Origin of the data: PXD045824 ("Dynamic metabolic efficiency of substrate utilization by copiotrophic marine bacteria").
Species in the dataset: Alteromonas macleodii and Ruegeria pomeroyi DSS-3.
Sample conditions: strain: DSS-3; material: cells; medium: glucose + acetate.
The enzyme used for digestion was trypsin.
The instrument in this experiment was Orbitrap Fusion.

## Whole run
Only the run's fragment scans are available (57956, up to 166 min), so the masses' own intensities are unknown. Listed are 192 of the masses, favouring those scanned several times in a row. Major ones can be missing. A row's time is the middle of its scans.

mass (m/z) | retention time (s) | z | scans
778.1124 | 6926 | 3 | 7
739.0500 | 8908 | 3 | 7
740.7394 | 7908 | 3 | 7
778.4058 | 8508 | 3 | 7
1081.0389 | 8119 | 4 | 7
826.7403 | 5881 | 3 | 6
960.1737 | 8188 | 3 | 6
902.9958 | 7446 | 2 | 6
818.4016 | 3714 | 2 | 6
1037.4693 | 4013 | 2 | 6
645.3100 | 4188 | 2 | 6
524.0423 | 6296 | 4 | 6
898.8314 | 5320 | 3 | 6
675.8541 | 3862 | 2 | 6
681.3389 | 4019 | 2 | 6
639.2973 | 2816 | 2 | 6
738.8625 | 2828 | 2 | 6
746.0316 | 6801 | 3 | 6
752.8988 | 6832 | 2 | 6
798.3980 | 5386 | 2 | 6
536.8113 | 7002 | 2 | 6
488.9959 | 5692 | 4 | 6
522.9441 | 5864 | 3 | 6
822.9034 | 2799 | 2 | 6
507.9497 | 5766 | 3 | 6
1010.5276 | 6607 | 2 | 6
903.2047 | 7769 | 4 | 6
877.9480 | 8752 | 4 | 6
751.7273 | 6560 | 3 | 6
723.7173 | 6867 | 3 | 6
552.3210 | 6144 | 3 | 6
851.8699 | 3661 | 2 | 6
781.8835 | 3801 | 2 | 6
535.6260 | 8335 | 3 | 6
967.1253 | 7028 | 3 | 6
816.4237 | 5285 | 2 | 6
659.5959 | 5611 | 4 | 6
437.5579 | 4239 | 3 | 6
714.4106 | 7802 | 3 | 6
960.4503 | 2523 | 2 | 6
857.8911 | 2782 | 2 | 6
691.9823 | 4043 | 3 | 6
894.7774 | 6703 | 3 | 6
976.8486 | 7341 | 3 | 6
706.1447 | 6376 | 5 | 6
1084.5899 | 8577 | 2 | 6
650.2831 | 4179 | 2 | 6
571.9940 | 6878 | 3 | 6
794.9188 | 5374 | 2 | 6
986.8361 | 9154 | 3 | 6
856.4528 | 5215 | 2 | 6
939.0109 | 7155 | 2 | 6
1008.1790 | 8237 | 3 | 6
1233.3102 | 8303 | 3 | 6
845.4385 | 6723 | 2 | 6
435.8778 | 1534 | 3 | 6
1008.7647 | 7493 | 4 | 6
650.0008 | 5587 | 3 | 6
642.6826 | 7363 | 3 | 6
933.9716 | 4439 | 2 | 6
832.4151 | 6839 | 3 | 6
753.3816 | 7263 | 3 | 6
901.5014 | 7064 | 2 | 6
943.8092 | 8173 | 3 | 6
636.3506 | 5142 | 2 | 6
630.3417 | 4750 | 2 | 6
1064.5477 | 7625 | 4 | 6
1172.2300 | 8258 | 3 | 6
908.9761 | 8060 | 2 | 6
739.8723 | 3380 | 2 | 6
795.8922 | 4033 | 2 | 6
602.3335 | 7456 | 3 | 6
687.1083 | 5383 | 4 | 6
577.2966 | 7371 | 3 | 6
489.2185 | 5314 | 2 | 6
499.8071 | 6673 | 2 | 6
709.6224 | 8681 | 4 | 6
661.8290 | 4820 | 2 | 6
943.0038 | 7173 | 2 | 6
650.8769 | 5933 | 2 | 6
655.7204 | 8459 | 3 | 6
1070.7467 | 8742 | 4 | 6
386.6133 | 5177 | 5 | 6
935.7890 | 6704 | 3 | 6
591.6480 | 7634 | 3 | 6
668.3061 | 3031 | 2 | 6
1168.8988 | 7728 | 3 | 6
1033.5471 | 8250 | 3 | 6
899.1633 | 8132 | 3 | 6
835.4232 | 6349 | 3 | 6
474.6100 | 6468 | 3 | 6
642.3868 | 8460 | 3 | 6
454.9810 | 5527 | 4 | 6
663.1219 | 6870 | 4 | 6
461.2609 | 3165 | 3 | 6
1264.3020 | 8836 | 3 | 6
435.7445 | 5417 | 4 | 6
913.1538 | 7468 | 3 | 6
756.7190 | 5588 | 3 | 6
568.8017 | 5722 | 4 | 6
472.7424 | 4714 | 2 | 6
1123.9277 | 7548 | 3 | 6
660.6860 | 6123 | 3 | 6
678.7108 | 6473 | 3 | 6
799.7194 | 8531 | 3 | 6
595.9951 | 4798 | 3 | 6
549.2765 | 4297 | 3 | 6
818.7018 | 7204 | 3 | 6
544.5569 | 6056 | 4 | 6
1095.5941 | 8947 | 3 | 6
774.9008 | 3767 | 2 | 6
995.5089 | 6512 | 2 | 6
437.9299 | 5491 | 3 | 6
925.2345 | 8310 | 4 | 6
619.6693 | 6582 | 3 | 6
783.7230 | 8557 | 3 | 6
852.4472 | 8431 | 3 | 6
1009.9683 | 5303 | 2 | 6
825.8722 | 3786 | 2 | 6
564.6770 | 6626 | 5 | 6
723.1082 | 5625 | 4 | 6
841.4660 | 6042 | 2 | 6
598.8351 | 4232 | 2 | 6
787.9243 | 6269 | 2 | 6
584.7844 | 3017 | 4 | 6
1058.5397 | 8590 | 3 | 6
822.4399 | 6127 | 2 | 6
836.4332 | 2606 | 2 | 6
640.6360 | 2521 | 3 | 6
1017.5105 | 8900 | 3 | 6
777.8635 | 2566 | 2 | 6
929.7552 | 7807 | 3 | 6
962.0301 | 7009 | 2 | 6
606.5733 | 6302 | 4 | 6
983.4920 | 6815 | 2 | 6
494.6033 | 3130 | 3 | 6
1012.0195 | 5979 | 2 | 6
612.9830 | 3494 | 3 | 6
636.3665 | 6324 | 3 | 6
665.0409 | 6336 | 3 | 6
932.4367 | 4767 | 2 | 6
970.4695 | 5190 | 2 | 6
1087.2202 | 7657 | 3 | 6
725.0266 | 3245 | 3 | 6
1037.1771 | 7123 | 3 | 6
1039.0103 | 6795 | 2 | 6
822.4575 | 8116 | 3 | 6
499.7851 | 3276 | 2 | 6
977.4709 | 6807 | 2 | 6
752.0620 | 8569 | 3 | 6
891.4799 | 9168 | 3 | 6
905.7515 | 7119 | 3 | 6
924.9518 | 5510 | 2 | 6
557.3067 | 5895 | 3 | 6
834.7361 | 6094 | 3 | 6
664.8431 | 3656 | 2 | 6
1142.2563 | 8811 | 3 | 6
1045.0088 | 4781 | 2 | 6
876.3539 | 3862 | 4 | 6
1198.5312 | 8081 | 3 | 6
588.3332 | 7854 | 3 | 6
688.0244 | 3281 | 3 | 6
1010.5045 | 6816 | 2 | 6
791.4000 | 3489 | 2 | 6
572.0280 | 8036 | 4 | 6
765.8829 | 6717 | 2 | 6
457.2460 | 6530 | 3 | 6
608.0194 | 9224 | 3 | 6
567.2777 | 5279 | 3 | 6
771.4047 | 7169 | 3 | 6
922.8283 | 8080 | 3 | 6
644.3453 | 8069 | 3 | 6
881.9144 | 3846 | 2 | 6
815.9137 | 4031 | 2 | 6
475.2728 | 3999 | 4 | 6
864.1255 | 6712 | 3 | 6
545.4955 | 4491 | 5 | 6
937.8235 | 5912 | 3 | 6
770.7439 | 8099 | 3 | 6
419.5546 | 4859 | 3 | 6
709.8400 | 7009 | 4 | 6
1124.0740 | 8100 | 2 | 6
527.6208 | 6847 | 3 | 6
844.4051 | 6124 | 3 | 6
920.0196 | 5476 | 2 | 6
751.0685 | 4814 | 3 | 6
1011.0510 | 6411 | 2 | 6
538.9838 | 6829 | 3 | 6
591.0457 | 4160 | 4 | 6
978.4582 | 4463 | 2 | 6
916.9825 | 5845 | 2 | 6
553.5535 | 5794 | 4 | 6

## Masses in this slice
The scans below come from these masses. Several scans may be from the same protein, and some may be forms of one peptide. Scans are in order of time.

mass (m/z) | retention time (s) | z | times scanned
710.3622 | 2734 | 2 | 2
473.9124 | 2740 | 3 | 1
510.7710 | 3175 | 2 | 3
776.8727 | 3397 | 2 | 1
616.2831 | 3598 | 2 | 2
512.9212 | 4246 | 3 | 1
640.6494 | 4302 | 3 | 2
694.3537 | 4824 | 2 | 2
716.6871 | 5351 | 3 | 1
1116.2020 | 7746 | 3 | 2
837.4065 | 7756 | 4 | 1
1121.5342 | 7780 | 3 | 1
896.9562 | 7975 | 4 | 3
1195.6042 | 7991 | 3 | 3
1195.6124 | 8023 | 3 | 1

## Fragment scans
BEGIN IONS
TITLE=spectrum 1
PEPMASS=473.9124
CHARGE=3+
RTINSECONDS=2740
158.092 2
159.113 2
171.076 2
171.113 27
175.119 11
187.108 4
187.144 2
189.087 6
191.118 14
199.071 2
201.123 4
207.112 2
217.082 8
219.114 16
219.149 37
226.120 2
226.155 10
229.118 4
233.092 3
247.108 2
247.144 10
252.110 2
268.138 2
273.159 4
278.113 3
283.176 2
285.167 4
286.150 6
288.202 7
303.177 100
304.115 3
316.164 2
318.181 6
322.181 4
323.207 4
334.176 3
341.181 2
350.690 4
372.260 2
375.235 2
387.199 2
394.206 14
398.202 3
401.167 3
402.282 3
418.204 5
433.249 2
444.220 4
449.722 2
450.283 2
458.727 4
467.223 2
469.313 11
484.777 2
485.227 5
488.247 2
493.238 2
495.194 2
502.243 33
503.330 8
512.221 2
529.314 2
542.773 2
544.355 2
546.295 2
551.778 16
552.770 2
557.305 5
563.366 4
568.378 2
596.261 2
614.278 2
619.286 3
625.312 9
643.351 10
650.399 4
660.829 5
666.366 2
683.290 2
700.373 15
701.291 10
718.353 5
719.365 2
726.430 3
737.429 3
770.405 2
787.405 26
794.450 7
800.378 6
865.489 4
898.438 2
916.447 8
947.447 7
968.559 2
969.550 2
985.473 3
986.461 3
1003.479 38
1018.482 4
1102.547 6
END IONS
Candidate sequences:
1. VAFVSESGPKDQR, probability 0.99
From: Tol-Pal system protein TolB (tolB, Q5LNU4)
Marked peaks:
y1-17	158.092
internal VS-28	159.113
b2	171.113
y1	175.119
internal VS	187.108
internal SE-28	189.087
internal AF-28	191.118
internal SE-18	199.071
internal SE	217.082
internal AF	219.114
internal FV-28	219.149
internal PK	226.155
internal FV	247.144
internal GPK	283.176
y2-18	285.167
y2-17	286.150
y2	303.177
internal SES	304.115
internal FVS-18	316.164
b3	318.181
y5^2	322.181
internal FVS	334.176
internal PKD	341.181
y6^2	350.690
y7^2	394.206
internal GPKD	398.202
y3	418.204
y8-18^2	449.722
y8^2	458.727
y9-18^2	493.238
y9^2	502.243
y10-18^2	542.773
y4	546.295
y10^2	551.778
y11^2	625.312
y5	643.351
y12^2	660.829
y6	700.373
y7	787.405
y8-18	898.438
y8	916.447
y9-18	985.473
y9-17	986.461
y9	1003.479
y10	1102.547
Probably mixed in: HNNEQAYLFRK (3+, m/z 473.91): b2 252.110, y3 450.283, b4 495.194, y4 563.366, y5 726.430

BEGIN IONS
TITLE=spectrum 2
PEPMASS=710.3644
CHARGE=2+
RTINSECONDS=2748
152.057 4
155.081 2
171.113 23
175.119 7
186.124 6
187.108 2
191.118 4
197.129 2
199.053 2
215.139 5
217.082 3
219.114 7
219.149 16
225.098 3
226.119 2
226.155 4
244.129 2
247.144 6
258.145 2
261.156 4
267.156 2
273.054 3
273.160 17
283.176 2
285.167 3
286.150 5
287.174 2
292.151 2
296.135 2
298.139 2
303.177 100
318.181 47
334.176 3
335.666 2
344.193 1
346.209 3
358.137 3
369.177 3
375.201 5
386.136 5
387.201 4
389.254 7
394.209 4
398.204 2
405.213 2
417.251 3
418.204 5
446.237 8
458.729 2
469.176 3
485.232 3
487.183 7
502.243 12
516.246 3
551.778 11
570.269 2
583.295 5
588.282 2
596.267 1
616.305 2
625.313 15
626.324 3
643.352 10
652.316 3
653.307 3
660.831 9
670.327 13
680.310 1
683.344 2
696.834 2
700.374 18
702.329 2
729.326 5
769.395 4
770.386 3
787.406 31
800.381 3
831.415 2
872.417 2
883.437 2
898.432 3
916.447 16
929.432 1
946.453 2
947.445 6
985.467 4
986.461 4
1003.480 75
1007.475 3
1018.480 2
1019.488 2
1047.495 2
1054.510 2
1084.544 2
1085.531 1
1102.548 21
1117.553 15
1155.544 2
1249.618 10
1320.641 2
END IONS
The same neutral mass as scan 1, in a different charge state and at about the same time. Shared peaks include scan 1's y8, y8^2, y9, y9^2, y10, y10^2, y11^2 and y12^2.
Candidate sequences:
1. VAFVSESGPKDQR, probability 0.99
From: Tol-Pal system protein TolB (tolB, Q5LNU4)
Marked peaks:
internal GP	155.081
b2	171.113
y1	175.119
internal VS	187.108
internal AF-28	191.118
internal SE	217.082
internal AF	219.114
internal FV-28	219.149
internal PK	226.155
internal KD	244.129
internal FV	247.144
internal GPK	283.176
y2-18	285.167
y2-17	286.150
y2	303.177
b3	318.181
internal FVS	334.176
a4	389.254
y7^2	394.209
internal GPKD	398.204
internal AFVS	405.213
b4	417.251
y3	418.204
y8^2	458.729
y9^2	502.243
y10^2	551.778
y11-18^2	616.305
y11^2	625.313
y5-17	626.324
y5	643.352
y12-17^2	652.316
y12^2	660.831
y6-17	683.344
y6	700.374
y7-18	769.395
y7-17	770.386
y7	787.406
y8-18	898.432
y8	916.447
y9-18	985.467
y9-17	986.461
y9	1003.480
y10-18	1084.544
y10-17	1085.531
y10	1102.548
b11	1117.553
y11	1249.618

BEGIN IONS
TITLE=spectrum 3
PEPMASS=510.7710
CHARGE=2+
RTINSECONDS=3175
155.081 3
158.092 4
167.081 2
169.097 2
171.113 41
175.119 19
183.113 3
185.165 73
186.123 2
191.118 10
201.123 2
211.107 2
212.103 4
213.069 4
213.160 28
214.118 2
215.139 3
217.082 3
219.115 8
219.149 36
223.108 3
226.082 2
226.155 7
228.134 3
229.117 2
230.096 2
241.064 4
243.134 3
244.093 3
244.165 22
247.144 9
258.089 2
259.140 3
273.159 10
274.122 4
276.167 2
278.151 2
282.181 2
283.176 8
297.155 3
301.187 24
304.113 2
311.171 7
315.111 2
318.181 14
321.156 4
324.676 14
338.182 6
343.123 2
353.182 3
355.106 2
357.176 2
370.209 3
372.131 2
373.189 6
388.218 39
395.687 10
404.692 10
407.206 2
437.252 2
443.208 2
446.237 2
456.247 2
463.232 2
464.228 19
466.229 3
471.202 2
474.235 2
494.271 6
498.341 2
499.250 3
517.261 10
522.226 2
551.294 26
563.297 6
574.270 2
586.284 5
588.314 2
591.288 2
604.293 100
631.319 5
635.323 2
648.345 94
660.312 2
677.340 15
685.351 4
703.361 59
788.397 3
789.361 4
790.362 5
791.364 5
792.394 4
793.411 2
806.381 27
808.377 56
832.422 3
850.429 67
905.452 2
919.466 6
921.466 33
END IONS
Relative to scan 2, the neutral mass is about 399.19 Da lighter. Recurring here: that scan's b2 and b3. Shifted by that mass: scan 2's y5 to 244.165 (y2 here), y6 to 301.187 (y3 here), y7 to 388.218 (y4 here), y8 to 517.261 (y5 here), y9 to 604.293 (y6 here).
Candidate sequences:
1. VAFVSESGPK, probability 0.99
From: Tol-Pal system protein TolB (tolB, Q5LNU4)
Marked peaks:
b2	171.113
y2-18	226.155
y2	244.165
y3-18	283.176
y3	301.187
internal SES	304.113
b3	318.181
y4-18	370.209
y4	388.218
y5-18	499.250
y5	517.261
y6-18	586.284
y6	604.293
y7-18	685.351
y7	703.361
y8-18	832.422
y8	850.429
y9	921.466
Probably mixed in: VLENVGMTR (2+, m/z 509.77): y1 175.119, b2 213.160, y2 276.167, y3 407.206, b4 456.247, y4 464.228, y5 563.297, y6 677.340, y7 806.381, y8 919.466

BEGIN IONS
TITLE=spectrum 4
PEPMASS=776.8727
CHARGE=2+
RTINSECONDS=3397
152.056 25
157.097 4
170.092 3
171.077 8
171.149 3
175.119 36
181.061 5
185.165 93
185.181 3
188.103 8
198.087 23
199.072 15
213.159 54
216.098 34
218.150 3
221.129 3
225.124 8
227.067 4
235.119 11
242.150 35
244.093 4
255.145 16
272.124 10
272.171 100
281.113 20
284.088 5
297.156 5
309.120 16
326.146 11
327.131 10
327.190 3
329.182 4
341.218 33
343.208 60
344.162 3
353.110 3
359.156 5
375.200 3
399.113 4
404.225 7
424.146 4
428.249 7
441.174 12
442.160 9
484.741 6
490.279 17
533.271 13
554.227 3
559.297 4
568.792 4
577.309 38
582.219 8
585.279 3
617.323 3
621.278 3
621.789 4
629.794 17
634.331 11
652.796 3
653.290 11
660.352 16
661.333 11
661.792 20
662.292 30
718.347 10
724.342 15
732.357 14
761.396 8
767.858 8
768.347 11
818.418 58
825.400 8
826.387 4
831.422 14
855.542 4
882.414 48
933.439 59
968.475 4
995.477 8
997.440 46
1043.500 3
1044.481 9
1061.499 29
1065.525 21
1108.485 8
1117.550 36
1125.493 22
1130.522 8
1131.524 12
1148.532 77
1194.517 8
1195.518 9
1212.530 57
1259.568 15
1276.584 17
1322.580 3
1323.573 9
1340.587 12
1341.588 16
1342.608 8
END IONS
Candidate sequences:
1. VLQSQDGTM(ox)SFAPR, probability 0.99
From: Tol-Pal system protein TolB (tolB, Q5LNU4)
Marked peaks:
y1	175.119
a2	185.165
internal QS-28	188.103
internal QS-18	198.087
b2	213.159
internal QS	216.098
internal LQ	242.150
internal QD	244.093
y2-17	255.145
y2	272.171
internal LQS	329.182
b3	341.218
y3	343.208
b4	428.249
y4	490.279
y5-18	559.297
y5	577.309
y12-18^2	661.792
y12-18^2 iso1	662.292
y6	724.342
y7-64	761.396
y8-64	818.418
y8	882.414
y9-64	933.439
y9	997.440
y10-64	1061.499
y10	1125.493
y11-64	1148.532
y11-18	1194.517
y11-18 iso1	1195.518
y11	1212.530
y12-64	1276.584
y12-18	1322.580
y12	1340.587
y12 iso1	1341.588

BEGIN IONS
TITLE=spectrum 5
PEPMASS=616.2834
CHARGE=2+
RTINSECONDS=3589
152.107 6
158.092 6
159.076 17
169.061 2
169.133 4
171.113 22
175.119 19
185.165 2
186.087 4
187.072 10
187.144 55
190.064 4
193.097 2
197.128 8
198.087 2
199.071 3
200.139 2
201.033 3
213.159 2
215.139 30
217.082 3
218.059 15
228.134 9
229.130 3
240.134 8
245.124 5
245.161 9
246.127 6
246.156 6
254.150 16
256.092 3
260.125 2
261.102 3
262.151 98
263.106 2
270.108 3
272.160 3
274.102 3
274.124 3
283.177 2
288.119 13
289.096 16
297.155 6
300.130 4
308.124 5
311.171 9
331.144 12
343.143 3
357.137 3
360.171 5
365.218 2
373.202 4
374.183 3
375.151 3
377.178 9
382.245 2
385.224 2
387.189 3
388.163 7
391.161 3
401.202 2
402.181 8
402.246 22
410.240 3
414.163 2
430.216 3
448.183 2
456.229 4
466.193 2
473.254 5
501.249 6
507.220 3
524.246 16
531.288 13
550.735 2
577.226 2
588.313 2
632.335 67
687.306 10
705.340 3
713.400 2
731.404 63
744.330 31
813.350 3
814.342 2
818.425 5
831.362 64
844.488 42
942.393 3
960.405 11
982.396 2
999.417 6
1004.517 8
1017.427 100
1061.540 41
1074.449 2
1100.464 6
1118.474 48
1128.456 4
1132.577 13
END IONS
Candidate sequences:
1. ITGESGYFDSR, probability 0.99
From: Tol-Pal system protein TolB (tolB, Q5LNU4)
Marked peaks:
y1-17	158.092
internal TG	159.076
internal GE-18	169.061
y1	175.119
internal GE	187.072
a2	187.144
b2-18	197.128
internal ES-18	199.071
b2	215.139
internal ES	217.082
y2-17	245.124
b3-18	254.150
internal GES-18	256.092
y2	262.151
internal TGE-18	270.108
b3	272.160
internal GES	274.102
internal TGE	288.119
internal SGY	308.124
internal TGES	375.151
y3	377.178
b4	401.202
y4-17	507.220
y4	524.246
y10-18^2	550.735
y5	687.306
y6	744.330
y7-18	813.350
y7-17	814.342
y7	831.362
y8-18	942.393
y8	960.405
y9-18	999.417
y9	1017.427
y10-18	1100.464
y10	1118.474
Probably mixed in: VAGC(cam)LVTEGVAR (2+, m/z 616.33): b2 171.113, b3 228.134, y2 246.156, b4 388.163, y4 402.246, b5 501.249, y5 531.288, y6 632.335, y7 731.404, y8 844.488, y9 1004.517, y10 1061.540, y11 1132.577

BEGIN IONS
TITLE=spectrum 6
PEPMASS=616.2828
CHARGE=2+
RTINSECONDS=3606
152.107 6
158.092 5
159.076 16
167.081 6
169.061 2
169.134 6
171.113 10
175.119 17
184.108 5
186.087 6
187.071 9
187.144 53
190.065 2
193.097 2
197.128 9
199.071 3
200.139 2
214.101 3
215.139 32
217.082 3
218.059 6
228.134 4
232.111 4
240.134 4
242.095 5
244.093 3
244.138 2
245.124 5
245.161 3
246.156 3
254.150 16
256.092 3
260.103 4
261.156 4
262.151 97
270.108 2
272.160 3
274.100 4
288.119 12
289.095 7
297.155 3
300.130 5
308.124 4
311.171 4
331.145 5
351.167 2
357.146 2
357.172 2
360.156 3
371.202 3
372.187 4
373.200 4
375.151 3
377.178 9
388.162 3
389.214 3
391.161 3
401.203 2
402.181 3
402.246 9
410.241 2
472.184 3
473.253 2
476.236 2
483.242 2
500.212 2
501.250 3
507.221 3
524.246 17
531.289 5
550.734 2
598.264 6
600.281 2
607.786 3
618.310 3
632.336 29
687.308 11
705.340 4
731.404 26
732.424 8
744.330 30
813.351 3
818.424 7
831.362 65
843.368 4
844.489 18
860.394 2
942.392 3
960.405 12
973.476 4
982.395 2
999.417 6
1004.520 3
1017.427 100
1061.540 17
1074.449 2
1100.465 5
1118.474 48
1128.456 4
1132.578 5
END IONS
The same precursor as scan 5 and at about the same time. The peaks in common include scan 5's y3, y4, y5, y6, y7, y8, y9 and y10.
Candidate sequences:
1. ITGESGYFDSR, probability 0.99
From: Tol-Pal system protein TolB (tolB, Q5LNU4)
Marked peaks:
y1-17	158.092
internal TG	159.076
internal GE-18	169.061
y1	175.119
internal GE	187.071
a2	187.144
b2-18	197.128
internal ES-18	199.071
b2	215.139
internal ES	217.082
y2-18	244.138
y2-17	245.124
b3-18	254.150
y2	262.151
internal TGE-18	270.108
b3	272.160
internal TGE	288.119
internal SGY	308.124
internal TGES	375.151
y3	377.178
b4	401.203
y9-18^2	500.212
y4-17	507.221
y4	524.246
y10-18^2	550.734
y5	687.308
y6	744.330
y7-18	813.351
y7	831.362
y8-18	942.392
y8	960.405
y9-18	999.417
y9	1017.427
y10-18	1100.465
y10	1118.474
Probably mixed in: VAGC(cam)LVTEGVAR (2+, m/z 616.33): b2 171.113, b3 228.134, y2 246.156, b4 388.162, y4 402.246, b5 501.250, y5 531.289, y6 632.336, y7 731.404, y8 844.489, y9 1004.520, y10 1061.540, y11 1132.578

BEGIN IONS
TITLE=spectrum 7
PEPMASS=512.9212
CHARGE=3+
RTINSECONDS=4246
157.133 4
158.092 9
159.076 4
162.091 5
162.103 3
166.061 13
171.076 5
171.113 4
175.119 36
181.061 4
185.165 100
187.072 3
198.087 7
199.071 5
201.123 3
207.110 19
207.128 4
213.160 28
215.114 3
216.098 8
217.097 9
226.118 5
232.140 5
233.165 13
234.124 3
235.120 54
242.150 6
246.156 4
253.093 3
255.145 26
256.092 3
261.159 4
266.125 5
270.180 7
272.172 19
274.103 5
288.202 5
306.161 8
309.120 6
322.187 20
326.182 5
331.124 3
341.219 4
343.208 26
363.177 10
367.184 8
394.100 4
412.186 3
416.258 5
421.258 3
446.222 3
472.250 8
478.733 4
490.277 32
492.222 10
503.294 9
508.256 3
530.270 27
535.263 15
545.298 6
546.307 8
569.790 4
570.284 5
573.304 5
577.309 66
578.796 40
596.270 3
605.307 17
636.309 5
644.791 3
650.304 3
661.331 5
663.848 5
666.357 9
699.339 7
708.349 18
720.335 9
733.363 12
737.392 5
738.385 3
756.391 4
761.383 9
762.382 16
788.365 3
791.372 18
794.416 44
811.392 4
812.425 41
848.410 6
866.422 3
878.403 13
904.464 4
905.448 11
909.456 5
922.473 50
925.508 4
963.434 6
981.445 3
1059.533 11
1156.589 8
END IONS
Against scan 4, the neutral mass is about 15.99 Da lighter. Shared peaks include scan 4's b2, b3, y1, y2, y3, y4 and y5. Moved by the same mass: that scan's y6 to 708.349, y8 to 866.422, y9 to 981.445.
Candidate sequences:
1. VLQSQDGTMSFAPR, probability 0.99
From: Tol-Pal system protein TolB (tolB, Q5LNU4)
Marked peaks:
y1-17	158.092
y1	175.119
a2	185.165
b2	213.160
y2-17	255.145
internal DGT-18	256.092
y2	272.172
internal DGT	274.103
y3-17	326.182
internal SQD	331.124
b3	341.219
y3	343.208
y4	490.277
y5	577.309
y6	708.349
b8-18	811.392
y8-18	848.410
y8	866.422
y9-18	963.434
y9	981.445
Probably mixed in: LVGIPHQGAYSAIGR (3+, m/z 513.62): y2 232.140, b3 270.180, y4 416.258, y5 503.294, y6 666.357, y7 737.392, y8 794.416, y9 922.473, y10 1059.533, y11 1156.589

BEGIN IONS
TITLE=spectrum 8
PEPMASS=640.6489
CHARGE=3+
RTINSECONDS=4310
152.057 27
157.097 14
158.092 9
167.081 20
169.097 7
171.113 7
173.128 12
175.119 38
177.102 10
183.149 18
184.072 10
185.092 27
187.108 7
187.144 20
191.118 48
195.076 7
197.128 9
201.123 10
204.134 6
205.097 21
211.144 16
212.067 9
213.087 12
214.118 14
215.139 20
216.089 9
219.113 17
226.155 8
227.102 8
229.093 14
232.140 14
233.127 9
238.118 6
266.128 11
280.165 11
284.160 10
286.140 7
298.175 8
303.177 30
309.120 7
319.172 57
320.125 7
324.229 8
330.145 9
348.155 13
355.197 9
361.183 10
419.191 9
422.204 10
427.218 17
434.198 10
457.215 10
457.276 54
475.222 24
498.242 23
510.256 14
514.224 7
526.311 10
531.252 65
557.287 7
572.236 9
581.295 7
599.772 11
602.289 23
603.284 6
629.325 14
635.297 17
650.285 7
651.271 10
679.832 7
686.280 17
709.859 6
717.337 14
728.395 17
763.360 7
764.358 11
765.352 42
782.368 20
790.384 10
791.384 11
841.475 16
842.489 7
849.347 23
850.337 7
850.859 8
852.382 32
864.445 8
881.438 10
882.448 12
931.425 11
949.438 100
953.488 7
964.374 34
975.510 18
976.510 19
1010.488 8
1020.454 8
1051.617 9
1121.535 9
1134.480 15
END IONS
Candidate sequences:
1. LTSAPSIETAPSYAPDGSR, probability 0.99
From: Tol-Pal system protein TolB (tolB, Q5LNU4)
Marked peaks:
y1-17	158.092
y1	175.119
a2	187.144
b2-18	197.128
b2	215.139
y5^2	266.128
internal PSI-18	280.165
b3-18	284.160
internal PSI	298.175
y3	319.172
internal PSY-18	330.145
internal PSY	348.155
b4-18	355.197
internal APSY	419.191
internal PSIE	427.218
y4	434.198
y9^2	475.222
y5-17	514.224
y5	531.252
b6	557.287
y6	602.289
y14-17^2	717.337
y7	765.352
y8	852.382
b9-18	882.448
y9-18	931.425
y9	949.438
b10-18	953.488
Probably mixed in: NNPLLVGDPGVGK (2+, m/z 640.35): y2 204.134, b2 229.093, y5 457.276, y7 629.325, y8 728.395, y9 841.475, y11 1051.617

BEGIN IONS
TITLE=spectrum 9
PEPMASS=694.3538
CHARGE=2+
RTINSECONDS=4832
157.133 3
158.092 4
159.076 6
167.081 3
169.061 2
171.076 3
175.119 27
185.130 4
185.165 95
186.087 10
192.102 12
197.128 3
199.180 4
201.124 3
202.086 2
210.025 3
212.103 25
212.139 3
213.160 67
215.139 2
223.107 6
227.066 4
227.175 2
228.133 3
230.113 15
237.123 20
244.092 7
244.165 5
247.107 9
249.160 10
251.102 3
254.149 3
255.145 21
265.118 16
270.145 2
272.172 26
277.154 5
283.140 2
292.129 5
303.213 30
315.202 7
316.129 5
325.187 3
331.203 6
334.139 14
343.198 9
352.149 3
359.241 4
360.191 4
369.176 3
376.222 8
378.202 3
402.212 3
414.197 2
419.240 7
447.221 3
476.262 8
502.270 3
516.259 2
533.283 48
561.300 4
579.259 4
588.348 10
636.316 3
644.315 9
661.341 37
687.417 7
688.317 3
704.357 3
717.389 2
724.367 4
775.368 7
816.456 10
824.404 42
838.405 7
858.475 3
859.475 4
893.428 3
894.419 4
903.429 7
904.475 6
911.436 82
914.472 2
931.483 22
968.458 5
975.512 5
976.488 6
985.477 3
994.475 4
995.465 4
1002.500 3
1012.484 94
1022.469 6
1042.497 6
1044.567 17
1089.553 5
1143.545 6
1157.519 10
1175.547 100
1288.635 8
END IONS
Candidate sequences:
1. VLYTSYQGGFPR, probability 0.99
From: Tol-Pal system protein TolB (tolB, Q5LNU4)
Marked peaks:
y1-17	158.092
y1	175.119
a2	185.165
internal QG	186.087
b2	213.160
internal SY-28	223.107
internal YT-28	237.123
internal YT-18	247.107
internal LY-28	249.160
internal SY	251.102
y2-17	255.145
internal YT	265.118
y2	272.172
internal LY	277.154
internal YQ	292.129
internal YTS-18	334.139
internal YTS	352.149
internal LYT-18	360.191
b3	376.222
internal LYT	378.202
y3-17	402.212
y3	419.240
y8-18^2	447.221
y4	476.262
y5-17	516.259
y5	533.283
y6-17	644.315
y6	661.341
y7	824.404
b7-17	838.405
y8-18	893.428
y8	911.436
y9-18	994.475
y9-17	995.465
y9	1012.484
y10	1175.547
y11	1288.635
Probably mixed in: ITLSEPANAALVQSGEAQQR (3+, m/z 695.03): b2 215.139, y4 502.270, y7 775.368, y8 903.429, y9 1002.500

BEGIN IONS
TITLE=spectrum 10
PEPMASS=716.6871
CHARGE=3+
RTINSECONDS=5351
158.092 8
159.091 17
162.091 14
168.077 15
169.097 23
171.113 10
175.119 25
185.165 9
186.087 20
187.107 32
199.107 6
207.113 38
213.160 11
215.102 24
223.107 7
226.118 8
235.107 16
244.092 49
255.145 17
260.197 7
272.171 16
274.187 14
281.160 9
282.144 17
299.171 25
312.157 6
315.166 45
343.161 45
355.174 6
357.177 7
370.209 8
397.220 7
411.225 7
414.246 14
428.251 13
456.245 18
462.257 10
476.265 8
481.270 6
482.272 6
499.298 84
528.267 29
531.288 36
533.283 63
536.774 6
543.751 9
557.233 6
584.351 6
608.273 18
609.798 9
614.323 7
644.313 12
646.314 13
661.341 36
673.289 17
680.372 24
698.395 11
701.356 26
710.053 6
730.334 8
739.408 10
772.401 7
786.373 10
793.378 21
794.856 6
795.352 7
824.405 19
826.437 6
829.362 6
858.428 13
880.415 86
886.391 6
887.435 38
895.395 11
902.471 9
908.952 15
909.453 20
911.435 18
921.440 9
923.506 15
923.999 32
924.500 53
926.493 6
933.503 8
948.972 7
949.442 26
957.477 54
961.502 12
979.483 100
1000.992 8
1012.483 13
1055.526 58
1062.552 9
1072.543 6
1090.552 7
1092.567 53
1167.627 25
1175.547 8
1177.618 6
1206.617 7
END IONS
Relative to scan 9, the neutral mass is about 760.35 Da heavier. Shared peaks include that scan's y2, y4, y5, y6, y7, y8, y9 and y10.
Candidate sequences:
1. FSPTGDRVLYTSYQGGFPR, probability 0.99
From: Tol-Pal system protein TolB (tolB, Q5LNU4)
Marked peaks:
y1-17	158.092
y1	175.119
a2	207.113
b2	235.107
y2-17	255.145
y2	272.171
internal SPTG	343.161
y4	476.265
y5	533.283
y6-17	644.313
y6	661.341
y13^2	772.401
y7	824.405
y15^2	858.428
y16^2	908.952
y16^2 iso1	909.453
y8	911.435
y17-17^2	948.972
y17^2	957.477
y18^2	1000.992
y9	1012.483
y10	1175.547
Probably mixed in: QGLPLTRPDPFPQNGLPAAR (3+, m/z 715.72): b2 186.087, b3 299.171, y4 414.246, y6 584.351, y7 698.395, y9 923.506, y11 1167.627

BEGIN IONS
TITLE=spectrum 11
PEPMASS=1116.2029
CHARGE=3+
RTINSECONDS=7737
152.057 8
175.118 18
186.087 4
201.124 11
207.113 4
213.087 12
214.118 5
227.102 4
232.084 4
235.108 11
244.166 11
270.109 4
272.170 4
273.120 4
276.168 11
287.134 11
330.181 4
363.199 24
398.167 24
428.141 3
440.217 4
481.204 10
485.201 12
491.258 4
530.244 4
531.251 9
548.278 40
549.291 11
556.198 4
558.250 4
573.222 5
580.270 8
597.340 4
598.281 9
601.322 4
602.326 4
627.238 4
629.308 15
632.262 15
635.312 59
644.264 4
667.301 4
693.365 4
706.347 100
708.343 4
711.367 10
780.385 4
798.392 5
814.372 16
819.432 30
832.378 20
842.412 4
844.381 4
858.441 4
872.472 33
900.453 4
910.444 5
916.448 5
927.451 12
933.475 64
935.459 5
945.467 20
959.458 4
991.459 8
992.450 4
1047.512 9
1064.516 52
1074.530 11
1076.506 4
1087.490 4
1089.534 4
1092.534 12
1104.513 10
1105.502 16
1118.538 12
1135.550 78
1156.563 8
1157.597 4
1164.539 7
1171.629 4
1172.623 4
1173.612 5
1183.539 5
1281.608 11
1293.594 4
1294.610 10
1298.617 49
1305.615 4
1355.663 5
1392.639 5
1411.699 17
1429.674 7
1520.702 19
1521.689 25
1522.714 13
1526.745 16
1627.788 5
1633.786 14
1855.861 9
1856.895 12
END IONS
Candidate sequences:
1. FSPDGQTVLFSLAQGGNTDLYAMNIASGQSTR, probability 0.99
From: Tol-Pal system protein TolB (tolB, Q5LNU4)
Marked peaks:
y1	175.118
internal GQ	186.087
internal TV	201.124
a2	207.113
internal PD	213.087
b2	235.108
internal PDG	270.109
internal GNT	273.120
y2	276.168
internal GQT	287.134
y3	363.199
internal PDGQ	398.167
y4	491.258
y5-17	531.251
y5	548.278
internal PDGQTV	598.281
b6	632.262
y6	635.312
y7	706.347
b8-18	814.372
y8	819.432
b8	832.378
y9-17	916.448
b9-18	927.451
y9	933.475
b9	945.467
y10	1064.516
b10-18	1074.530
b10	1092.534
y11	1135.550
y12	1298.617
y13	1411.699
y15	1627.788
y18	1855.861

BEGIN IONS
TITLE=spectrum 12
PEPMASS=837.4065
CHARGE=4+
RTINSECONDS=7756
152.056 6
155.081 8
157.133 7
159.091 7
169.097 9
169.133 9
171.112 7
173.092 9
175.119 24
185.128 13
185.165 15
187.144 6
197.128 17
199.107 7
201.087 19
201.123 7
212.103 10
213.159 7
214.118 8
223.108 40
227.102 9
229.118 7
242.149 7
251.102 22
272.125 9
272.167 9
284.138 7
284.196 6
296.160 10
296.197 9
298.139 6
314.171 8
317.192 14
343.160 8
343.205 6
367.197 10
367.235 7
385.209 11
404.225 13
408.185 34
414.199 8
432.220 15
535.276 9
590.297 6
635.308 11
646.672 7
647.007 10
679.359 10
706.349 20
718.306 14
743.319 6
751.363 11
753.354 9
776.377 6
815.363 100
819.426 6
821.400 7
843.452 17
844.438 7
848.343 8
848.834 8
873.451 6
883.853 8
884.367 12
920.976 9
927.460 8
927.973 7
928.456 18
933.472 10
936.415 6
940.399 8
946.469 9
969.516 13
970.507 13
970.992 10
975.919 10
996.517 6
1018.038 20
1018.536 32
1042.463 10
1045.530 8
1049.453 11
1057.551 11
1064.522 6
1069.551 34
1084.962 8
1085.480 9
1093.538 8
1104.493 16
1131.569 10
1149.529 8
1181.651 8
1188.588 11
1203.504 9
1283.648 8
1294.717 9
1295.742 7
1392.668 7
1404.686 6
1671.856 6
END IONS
The same neutral mass as scan 11, at another charge and at about the same time. Recurring here: that scan's y1, y6, y7, y8, y9 and y10.
Candidate sequences:
1. FSPDGQTVLFSLAQGGNTDLYAMNIASGQSTR, probability 0.60
From: Tol-Pal system protein TolB (tolB, Q5LNU4), if the peptide is right
Marked peaks:
y1	175.119
y6	635.308
y7	706.349
b8-17	815.363
y8	819.426
b9-18	927.460
b9-17	928.456
y9	933.472
y10	1064.522

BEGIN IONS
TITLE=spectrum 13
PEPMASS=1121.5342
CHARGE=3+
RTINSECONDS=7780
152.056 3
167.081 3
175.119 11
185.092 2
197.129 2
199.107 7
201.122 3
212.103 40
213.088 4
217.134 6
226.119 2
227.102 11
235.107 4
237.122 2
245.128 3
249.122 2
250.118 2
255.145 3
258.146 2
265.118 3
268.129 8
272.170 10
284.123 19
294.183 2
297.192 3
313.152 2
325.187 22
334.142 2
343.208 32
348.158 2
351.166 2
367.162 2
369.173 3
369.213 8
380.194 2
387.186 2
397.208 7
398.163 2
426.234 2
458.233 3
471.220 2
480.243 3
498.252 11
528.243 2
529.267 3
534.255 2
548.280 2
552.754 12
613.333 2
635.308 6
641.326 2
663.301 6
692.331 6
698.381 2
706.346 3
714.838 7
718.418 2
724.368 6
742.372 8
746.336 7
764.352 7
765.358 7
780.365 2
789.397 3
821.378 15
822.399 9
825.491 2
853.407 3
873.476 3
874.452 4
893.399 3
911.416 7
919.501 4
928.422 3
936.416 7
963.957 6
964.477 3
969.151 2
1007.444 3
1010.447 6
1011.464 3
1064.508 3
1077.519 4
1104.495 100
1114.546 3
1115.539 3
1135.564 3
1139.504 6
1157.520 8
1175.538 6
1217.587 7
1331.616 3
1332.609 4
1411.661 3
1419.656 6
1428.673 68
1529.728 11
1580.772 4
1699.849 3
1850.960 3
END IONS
Compared with scan 11, the neutral mass is about 15.99 Da heavier. The peaks in common include that scan's b2, y1, y5, y6 and y7.
Candidate sequences:
1. FSPDGQTVLFSLAQGGNTDLYAM(ox)NIASGQSTR, probability 0.60
From: Tol-Pal system protein TolB (tolB, Q5LNU4), if the peptide is right
Marked peaks:
y1	175.119
b2	235.107
y9-18^2	458.233
y5	548.280
y6	635.308
y7	706.346
precursor-18^3	1115.539

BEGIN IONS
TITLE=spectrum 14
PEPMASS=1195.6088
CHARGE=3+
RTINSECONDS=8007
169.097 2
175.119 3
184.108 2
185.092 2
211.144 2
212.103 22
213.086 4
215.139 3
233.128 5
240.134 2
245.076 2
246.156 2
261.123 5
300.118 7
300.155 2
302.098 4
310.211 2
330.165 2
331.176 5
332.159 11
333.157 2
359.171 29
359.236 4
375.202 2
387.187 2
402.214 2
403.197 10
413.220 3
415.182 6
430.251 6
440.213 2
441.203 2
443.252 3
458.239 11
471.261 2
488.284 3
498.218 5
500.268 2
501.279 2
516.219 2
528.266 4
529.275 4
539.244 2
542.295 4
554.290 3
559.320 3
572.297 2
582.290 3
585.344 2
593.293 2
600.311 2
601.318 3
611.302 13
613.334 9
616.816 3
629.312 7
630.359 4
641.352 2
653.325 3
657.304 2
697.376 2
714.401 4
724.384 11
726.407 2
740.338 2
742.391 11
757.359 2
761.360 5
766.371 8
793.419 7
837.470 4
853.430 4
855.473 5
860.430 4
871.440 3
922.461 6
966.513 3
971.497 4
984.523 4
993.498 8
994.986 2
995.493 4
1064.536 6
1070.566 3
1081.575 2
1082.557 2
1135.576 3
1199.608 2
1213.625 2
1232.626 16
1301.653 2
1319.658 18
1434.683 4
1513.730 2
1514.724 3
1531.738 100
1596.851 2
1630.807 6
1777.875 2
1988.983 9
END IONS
Candidate sequences:
1. ITIDEGIIEPLPYAAPNFVPDSPAAAEYAAEIAR, probability 0.99
From: Tol-Pal system protein TolB (tolB, Q5LNU4)
Marked peaks:
internal AP	169.097
y1	175.119
internal PN-28	184.108
internal SP	185.092
internal PL	211.144
internal PN	212.103
internal PD	213.086
b2	215.139
internal PY-28	233.128
internal AAP	240.134
internal DE	245.076
y2	246.156
internal PY	261.123
internal PDS	300.118
internal EGI	300.155
internal DEG	302.098
b3-18	310.211
internal TID	330.165
internal PYA	332.159
internal PNF	359.171
y3	359.236
internal PYAA	403.197
internal IDEG	415.182
internal PAAAE	440.213
b4	443.252
internal PNFV	458.239
internal PLPY	471.261
y4	488.284
internal PDSPAA	539.244
y5-17	542.295
y5	559.320
b5	572.297
a6	601.318
b6-18	611.302
y6-17	613.334
y12^2	616.816
b6	629.312
y6	630.359
a7	714.401
b7-18	724.384
b7	742.391
y15^2	766.371
y7	793.419
b8-18	837.470
b8	855.473
y8	922.461
b9-18	966.513
b9	984.523
y9	993.498
y19^2	994.986
y19^2 iso1	995.493
y10	1064.536
b10	1081.575
y11	1135.576
y12	1232.626
y13-18	1301.653
y13	1319.658
y14	1434.683
y15-18	1513.730
y15-18 iso1	1514.724
y15	1531.738
b15	1596.851
y16	1630.807
y17	1777.875
y19	1988.983

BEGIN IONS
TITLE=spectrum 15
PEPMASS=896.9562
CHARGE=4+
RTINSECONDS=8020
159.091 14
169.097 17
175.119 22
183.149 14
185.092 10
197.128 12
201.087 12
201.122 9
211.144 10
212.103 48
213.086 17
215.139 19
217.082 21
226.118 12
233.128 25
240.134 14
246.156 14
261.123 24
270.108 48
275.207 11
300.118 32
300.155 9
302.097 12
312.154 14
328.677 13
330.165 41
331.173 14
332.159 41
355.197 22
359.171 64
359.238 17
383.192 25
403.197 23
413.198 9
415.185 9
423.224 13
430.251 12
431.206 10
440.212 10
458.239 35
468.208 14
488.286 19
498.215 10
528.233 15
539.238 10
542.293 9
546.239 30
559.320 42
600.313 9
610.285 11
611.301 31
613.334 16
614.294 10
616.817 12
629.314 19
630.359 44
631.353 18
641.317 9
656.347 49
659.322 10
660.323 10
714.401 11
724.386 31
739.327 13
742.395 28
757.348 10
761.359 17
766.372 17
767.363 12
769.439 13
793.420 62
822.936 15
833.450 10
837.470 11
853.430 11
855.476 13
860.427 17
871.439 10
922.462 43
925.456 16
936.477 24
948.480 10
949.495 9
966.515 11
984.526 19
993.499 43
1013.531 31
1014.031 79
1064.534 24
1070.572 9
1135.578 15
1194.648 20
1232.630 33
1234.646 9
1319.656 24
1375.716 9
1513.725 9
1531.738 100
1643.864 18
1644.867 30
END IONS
Same neutral mass as scan 14, at another charge and at about the same time. The peaks in common include scan 14's y9, y10, y11, y12, y12^2, y13, y15 and y15^2.
Candidate sequences:
1. ITIDEGIIEPLPYAAPNFVPDSPAAAEYAAEIAR, probability 0.98
From: Tol-Pal system protein TolB (tolB, Q5LNU4)
Marked peaks:
y1	175.119
b2-18	197.128
b2	215.139
internal AAP	240.134
y2	246.156
internal PDS	300.118
internal EGI	300.155
internal DEG	302.097
internal VPD	312.154
internal PYA	332.159
internal PNF	359.171
y3	359.238
internal PYAA	403.197
internal IDEG	415.185
internal PAAAE	440.212
internal PNFV	458.239
internal PDSPA	468.208
y4	488.286
y5-17	542.293
y5	559.320
b6-18	611.301
y6-17	613.334
internal PYAAPN	614.294
y12^2	616.817
b6	629.314
y6	630.359
a7	714.401
b7-18	724.386
b7	742.395
y15^2	766.372
y7	793.420
b8-18	837.470
b8	855.476
y8	922.462
b9-18	966.515
b9	984.526
y9	993.499
y10	1064.534
y11	1135.578
b11	1194.648
y12	1232.630
y13	1319.656
y15-18	1513.725
y15	1531.738
Probably mixed in: TDLTDIPGDLPTADVLVDLMAQDKK (3+, m/z 895.46): b2 217.082, y2 275.207, b3 330.165, b5 546.239, b6 659.322, y7 833.450, y8 948.480, y15 1643.864

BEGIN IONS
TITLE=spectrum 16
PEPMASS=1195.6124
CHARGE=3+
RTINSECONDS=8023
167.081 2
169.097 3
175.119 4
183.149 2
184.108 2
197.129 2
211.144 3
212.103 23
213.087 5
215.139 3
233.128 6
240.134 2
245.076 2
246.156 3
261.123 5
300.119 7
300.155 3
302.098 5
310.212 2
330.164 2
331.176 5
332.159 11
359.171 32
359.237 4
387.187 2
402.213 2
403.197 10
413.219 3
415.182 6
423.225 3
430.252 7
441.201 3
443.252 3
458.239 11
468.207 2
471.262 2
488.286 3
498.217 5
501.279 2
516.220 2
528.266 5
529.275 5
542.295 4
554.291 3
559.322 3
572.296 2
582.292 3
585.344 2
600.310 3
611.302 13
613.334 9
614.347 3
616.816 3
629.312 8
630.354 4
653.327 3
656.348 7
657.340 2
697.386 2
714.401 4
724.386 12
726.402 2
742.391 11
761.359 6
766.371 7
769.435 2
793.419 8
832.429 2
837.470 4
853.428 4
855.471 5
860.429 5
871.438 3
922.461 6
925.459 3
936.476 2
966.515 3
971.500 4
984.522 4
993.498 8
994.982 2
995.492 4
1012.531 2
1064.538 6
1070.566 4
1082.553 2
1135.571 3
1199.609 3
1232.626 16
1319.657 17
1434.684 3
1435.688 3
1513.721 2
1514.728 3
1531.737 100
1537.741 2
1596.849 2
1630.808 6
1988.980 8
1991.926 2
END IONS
The same precursor as scan 14 and at about the same time. Recurring here: that scan's y12^2, y13, y14, y15, y15^2, y16, y19 and y19^2.
Candidate sequences:
1. ITIDEGIIEPLPYAAPNFVPDSPAAAEYAAEIAR, probability 0.99
From: Tol-Pal system protein TolB (tolB, Q5LNU4)
Marked peaks:
internal AP	169.097
y1	175.119
internal PL-28	183.149
internal PN-28	184.108
b2-18	197.129
internal PL	211.144
internal PN	212.103
internal PD	213.087
b2	215.139
internal PY-28	233.128
internal AAP	240.134
internal DE	245.076
y2	246.156
internal PY	261.123
internal PDS	300.119
internal EGI	300.155
internal DEG	302.098
b3-18	310.212
internal TID	330.164
internal PYA	332.159
internal PNF	359.171
y3	359.237
internal PYAA	403.197
internal IDEG	415.182
b4	443.252
internal PNFV	458.239
internal PDSPA	468.207
internal PLPY	471.262
y4	488.286
y5-17	542.295
y5	559.322
b5	572.296
b6-18	611.302
y6-17	613.334
y12^2	616.816
b6	629.312
y6	630.354
a7	714.401
b7-18	724.386
b7	742.391
y15^2	766.371
y7	793.419
b8-18	837.470
y8	922.461
b9-18	966.515
b9	984.522
y9	993.498
y19^2	994.982
y19^2 iso1	995.492
y10	1064.538
y11	1135.571
y12	1232.626
y13	1319.657
y14	1434.684
y14 iso1	1435.688
y15-18	1513.721
y15-18 iso1	1514.728
y15	1531.737
b15	1596.849
y16	1630.808
y19	1988.980

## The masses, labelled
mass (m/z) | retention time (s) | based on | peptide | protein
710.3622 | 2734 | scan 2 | VAFVSESGPKDQR | tolB
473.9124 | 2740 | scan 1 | VAFVSESGPKDQR | tolB
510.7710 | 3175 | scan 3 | VAFVSESGPK | tolB
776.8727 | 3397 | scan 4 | VLQSQDGTM(ox)SFAPR | tolB
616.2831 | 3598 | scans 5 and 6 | ITGESGYFDSR | tolB
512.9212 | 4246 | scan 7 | VLQSQDGTMSFAPR | tolB
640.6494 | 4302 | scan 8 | LTSAPSIETAPSYAPDGSR | tolB
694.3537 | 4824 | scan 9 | VLYTSYQGGFPR | tolB
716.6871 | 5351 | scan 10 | FSPTGDRVLYTSYQGGFPR | tolB
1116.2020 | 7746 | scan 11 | FSPDGQTVLFSLAQGGNTDLYAMNIASGQSTR | tolB
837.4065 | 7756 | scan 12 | FSPDGQTVLFSLAQGGNTDLYAMNIASGQSTR (uncertain) | tolB, if the peptide is right
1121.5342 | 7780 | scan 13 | FSPDGQTVLFSLAQGGNTDLYAM(ox)NIASGQSTR (uncertain) | tolB, if the peptide is right
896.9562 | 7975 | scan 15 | ITIDEGIIEPLPYAAPNFVPDSPAAAEYAAEIAR | tolB
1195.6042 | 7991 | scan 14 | ITIDEGIIEPLPYAAPNFVPDSPAAAEYAAEIAR | tolB
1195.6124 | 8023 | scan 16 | ITIDEGIIEPLPYAAPNFVPDSPAAAEYAAEIAR | tolB

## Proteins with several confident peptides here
- Scans 1, 2, 3, 4, 5, 6, 7, 8, 9, 10, 11, 14, 15 and 16: 9 peptides of Tol-Pal system protein TolB (tolB, Q5LNU4). These scans cover residues 28-61, 160-183, 212-230 and 243-307 of its 439 residues. Scans 12 and 13 may belong here too.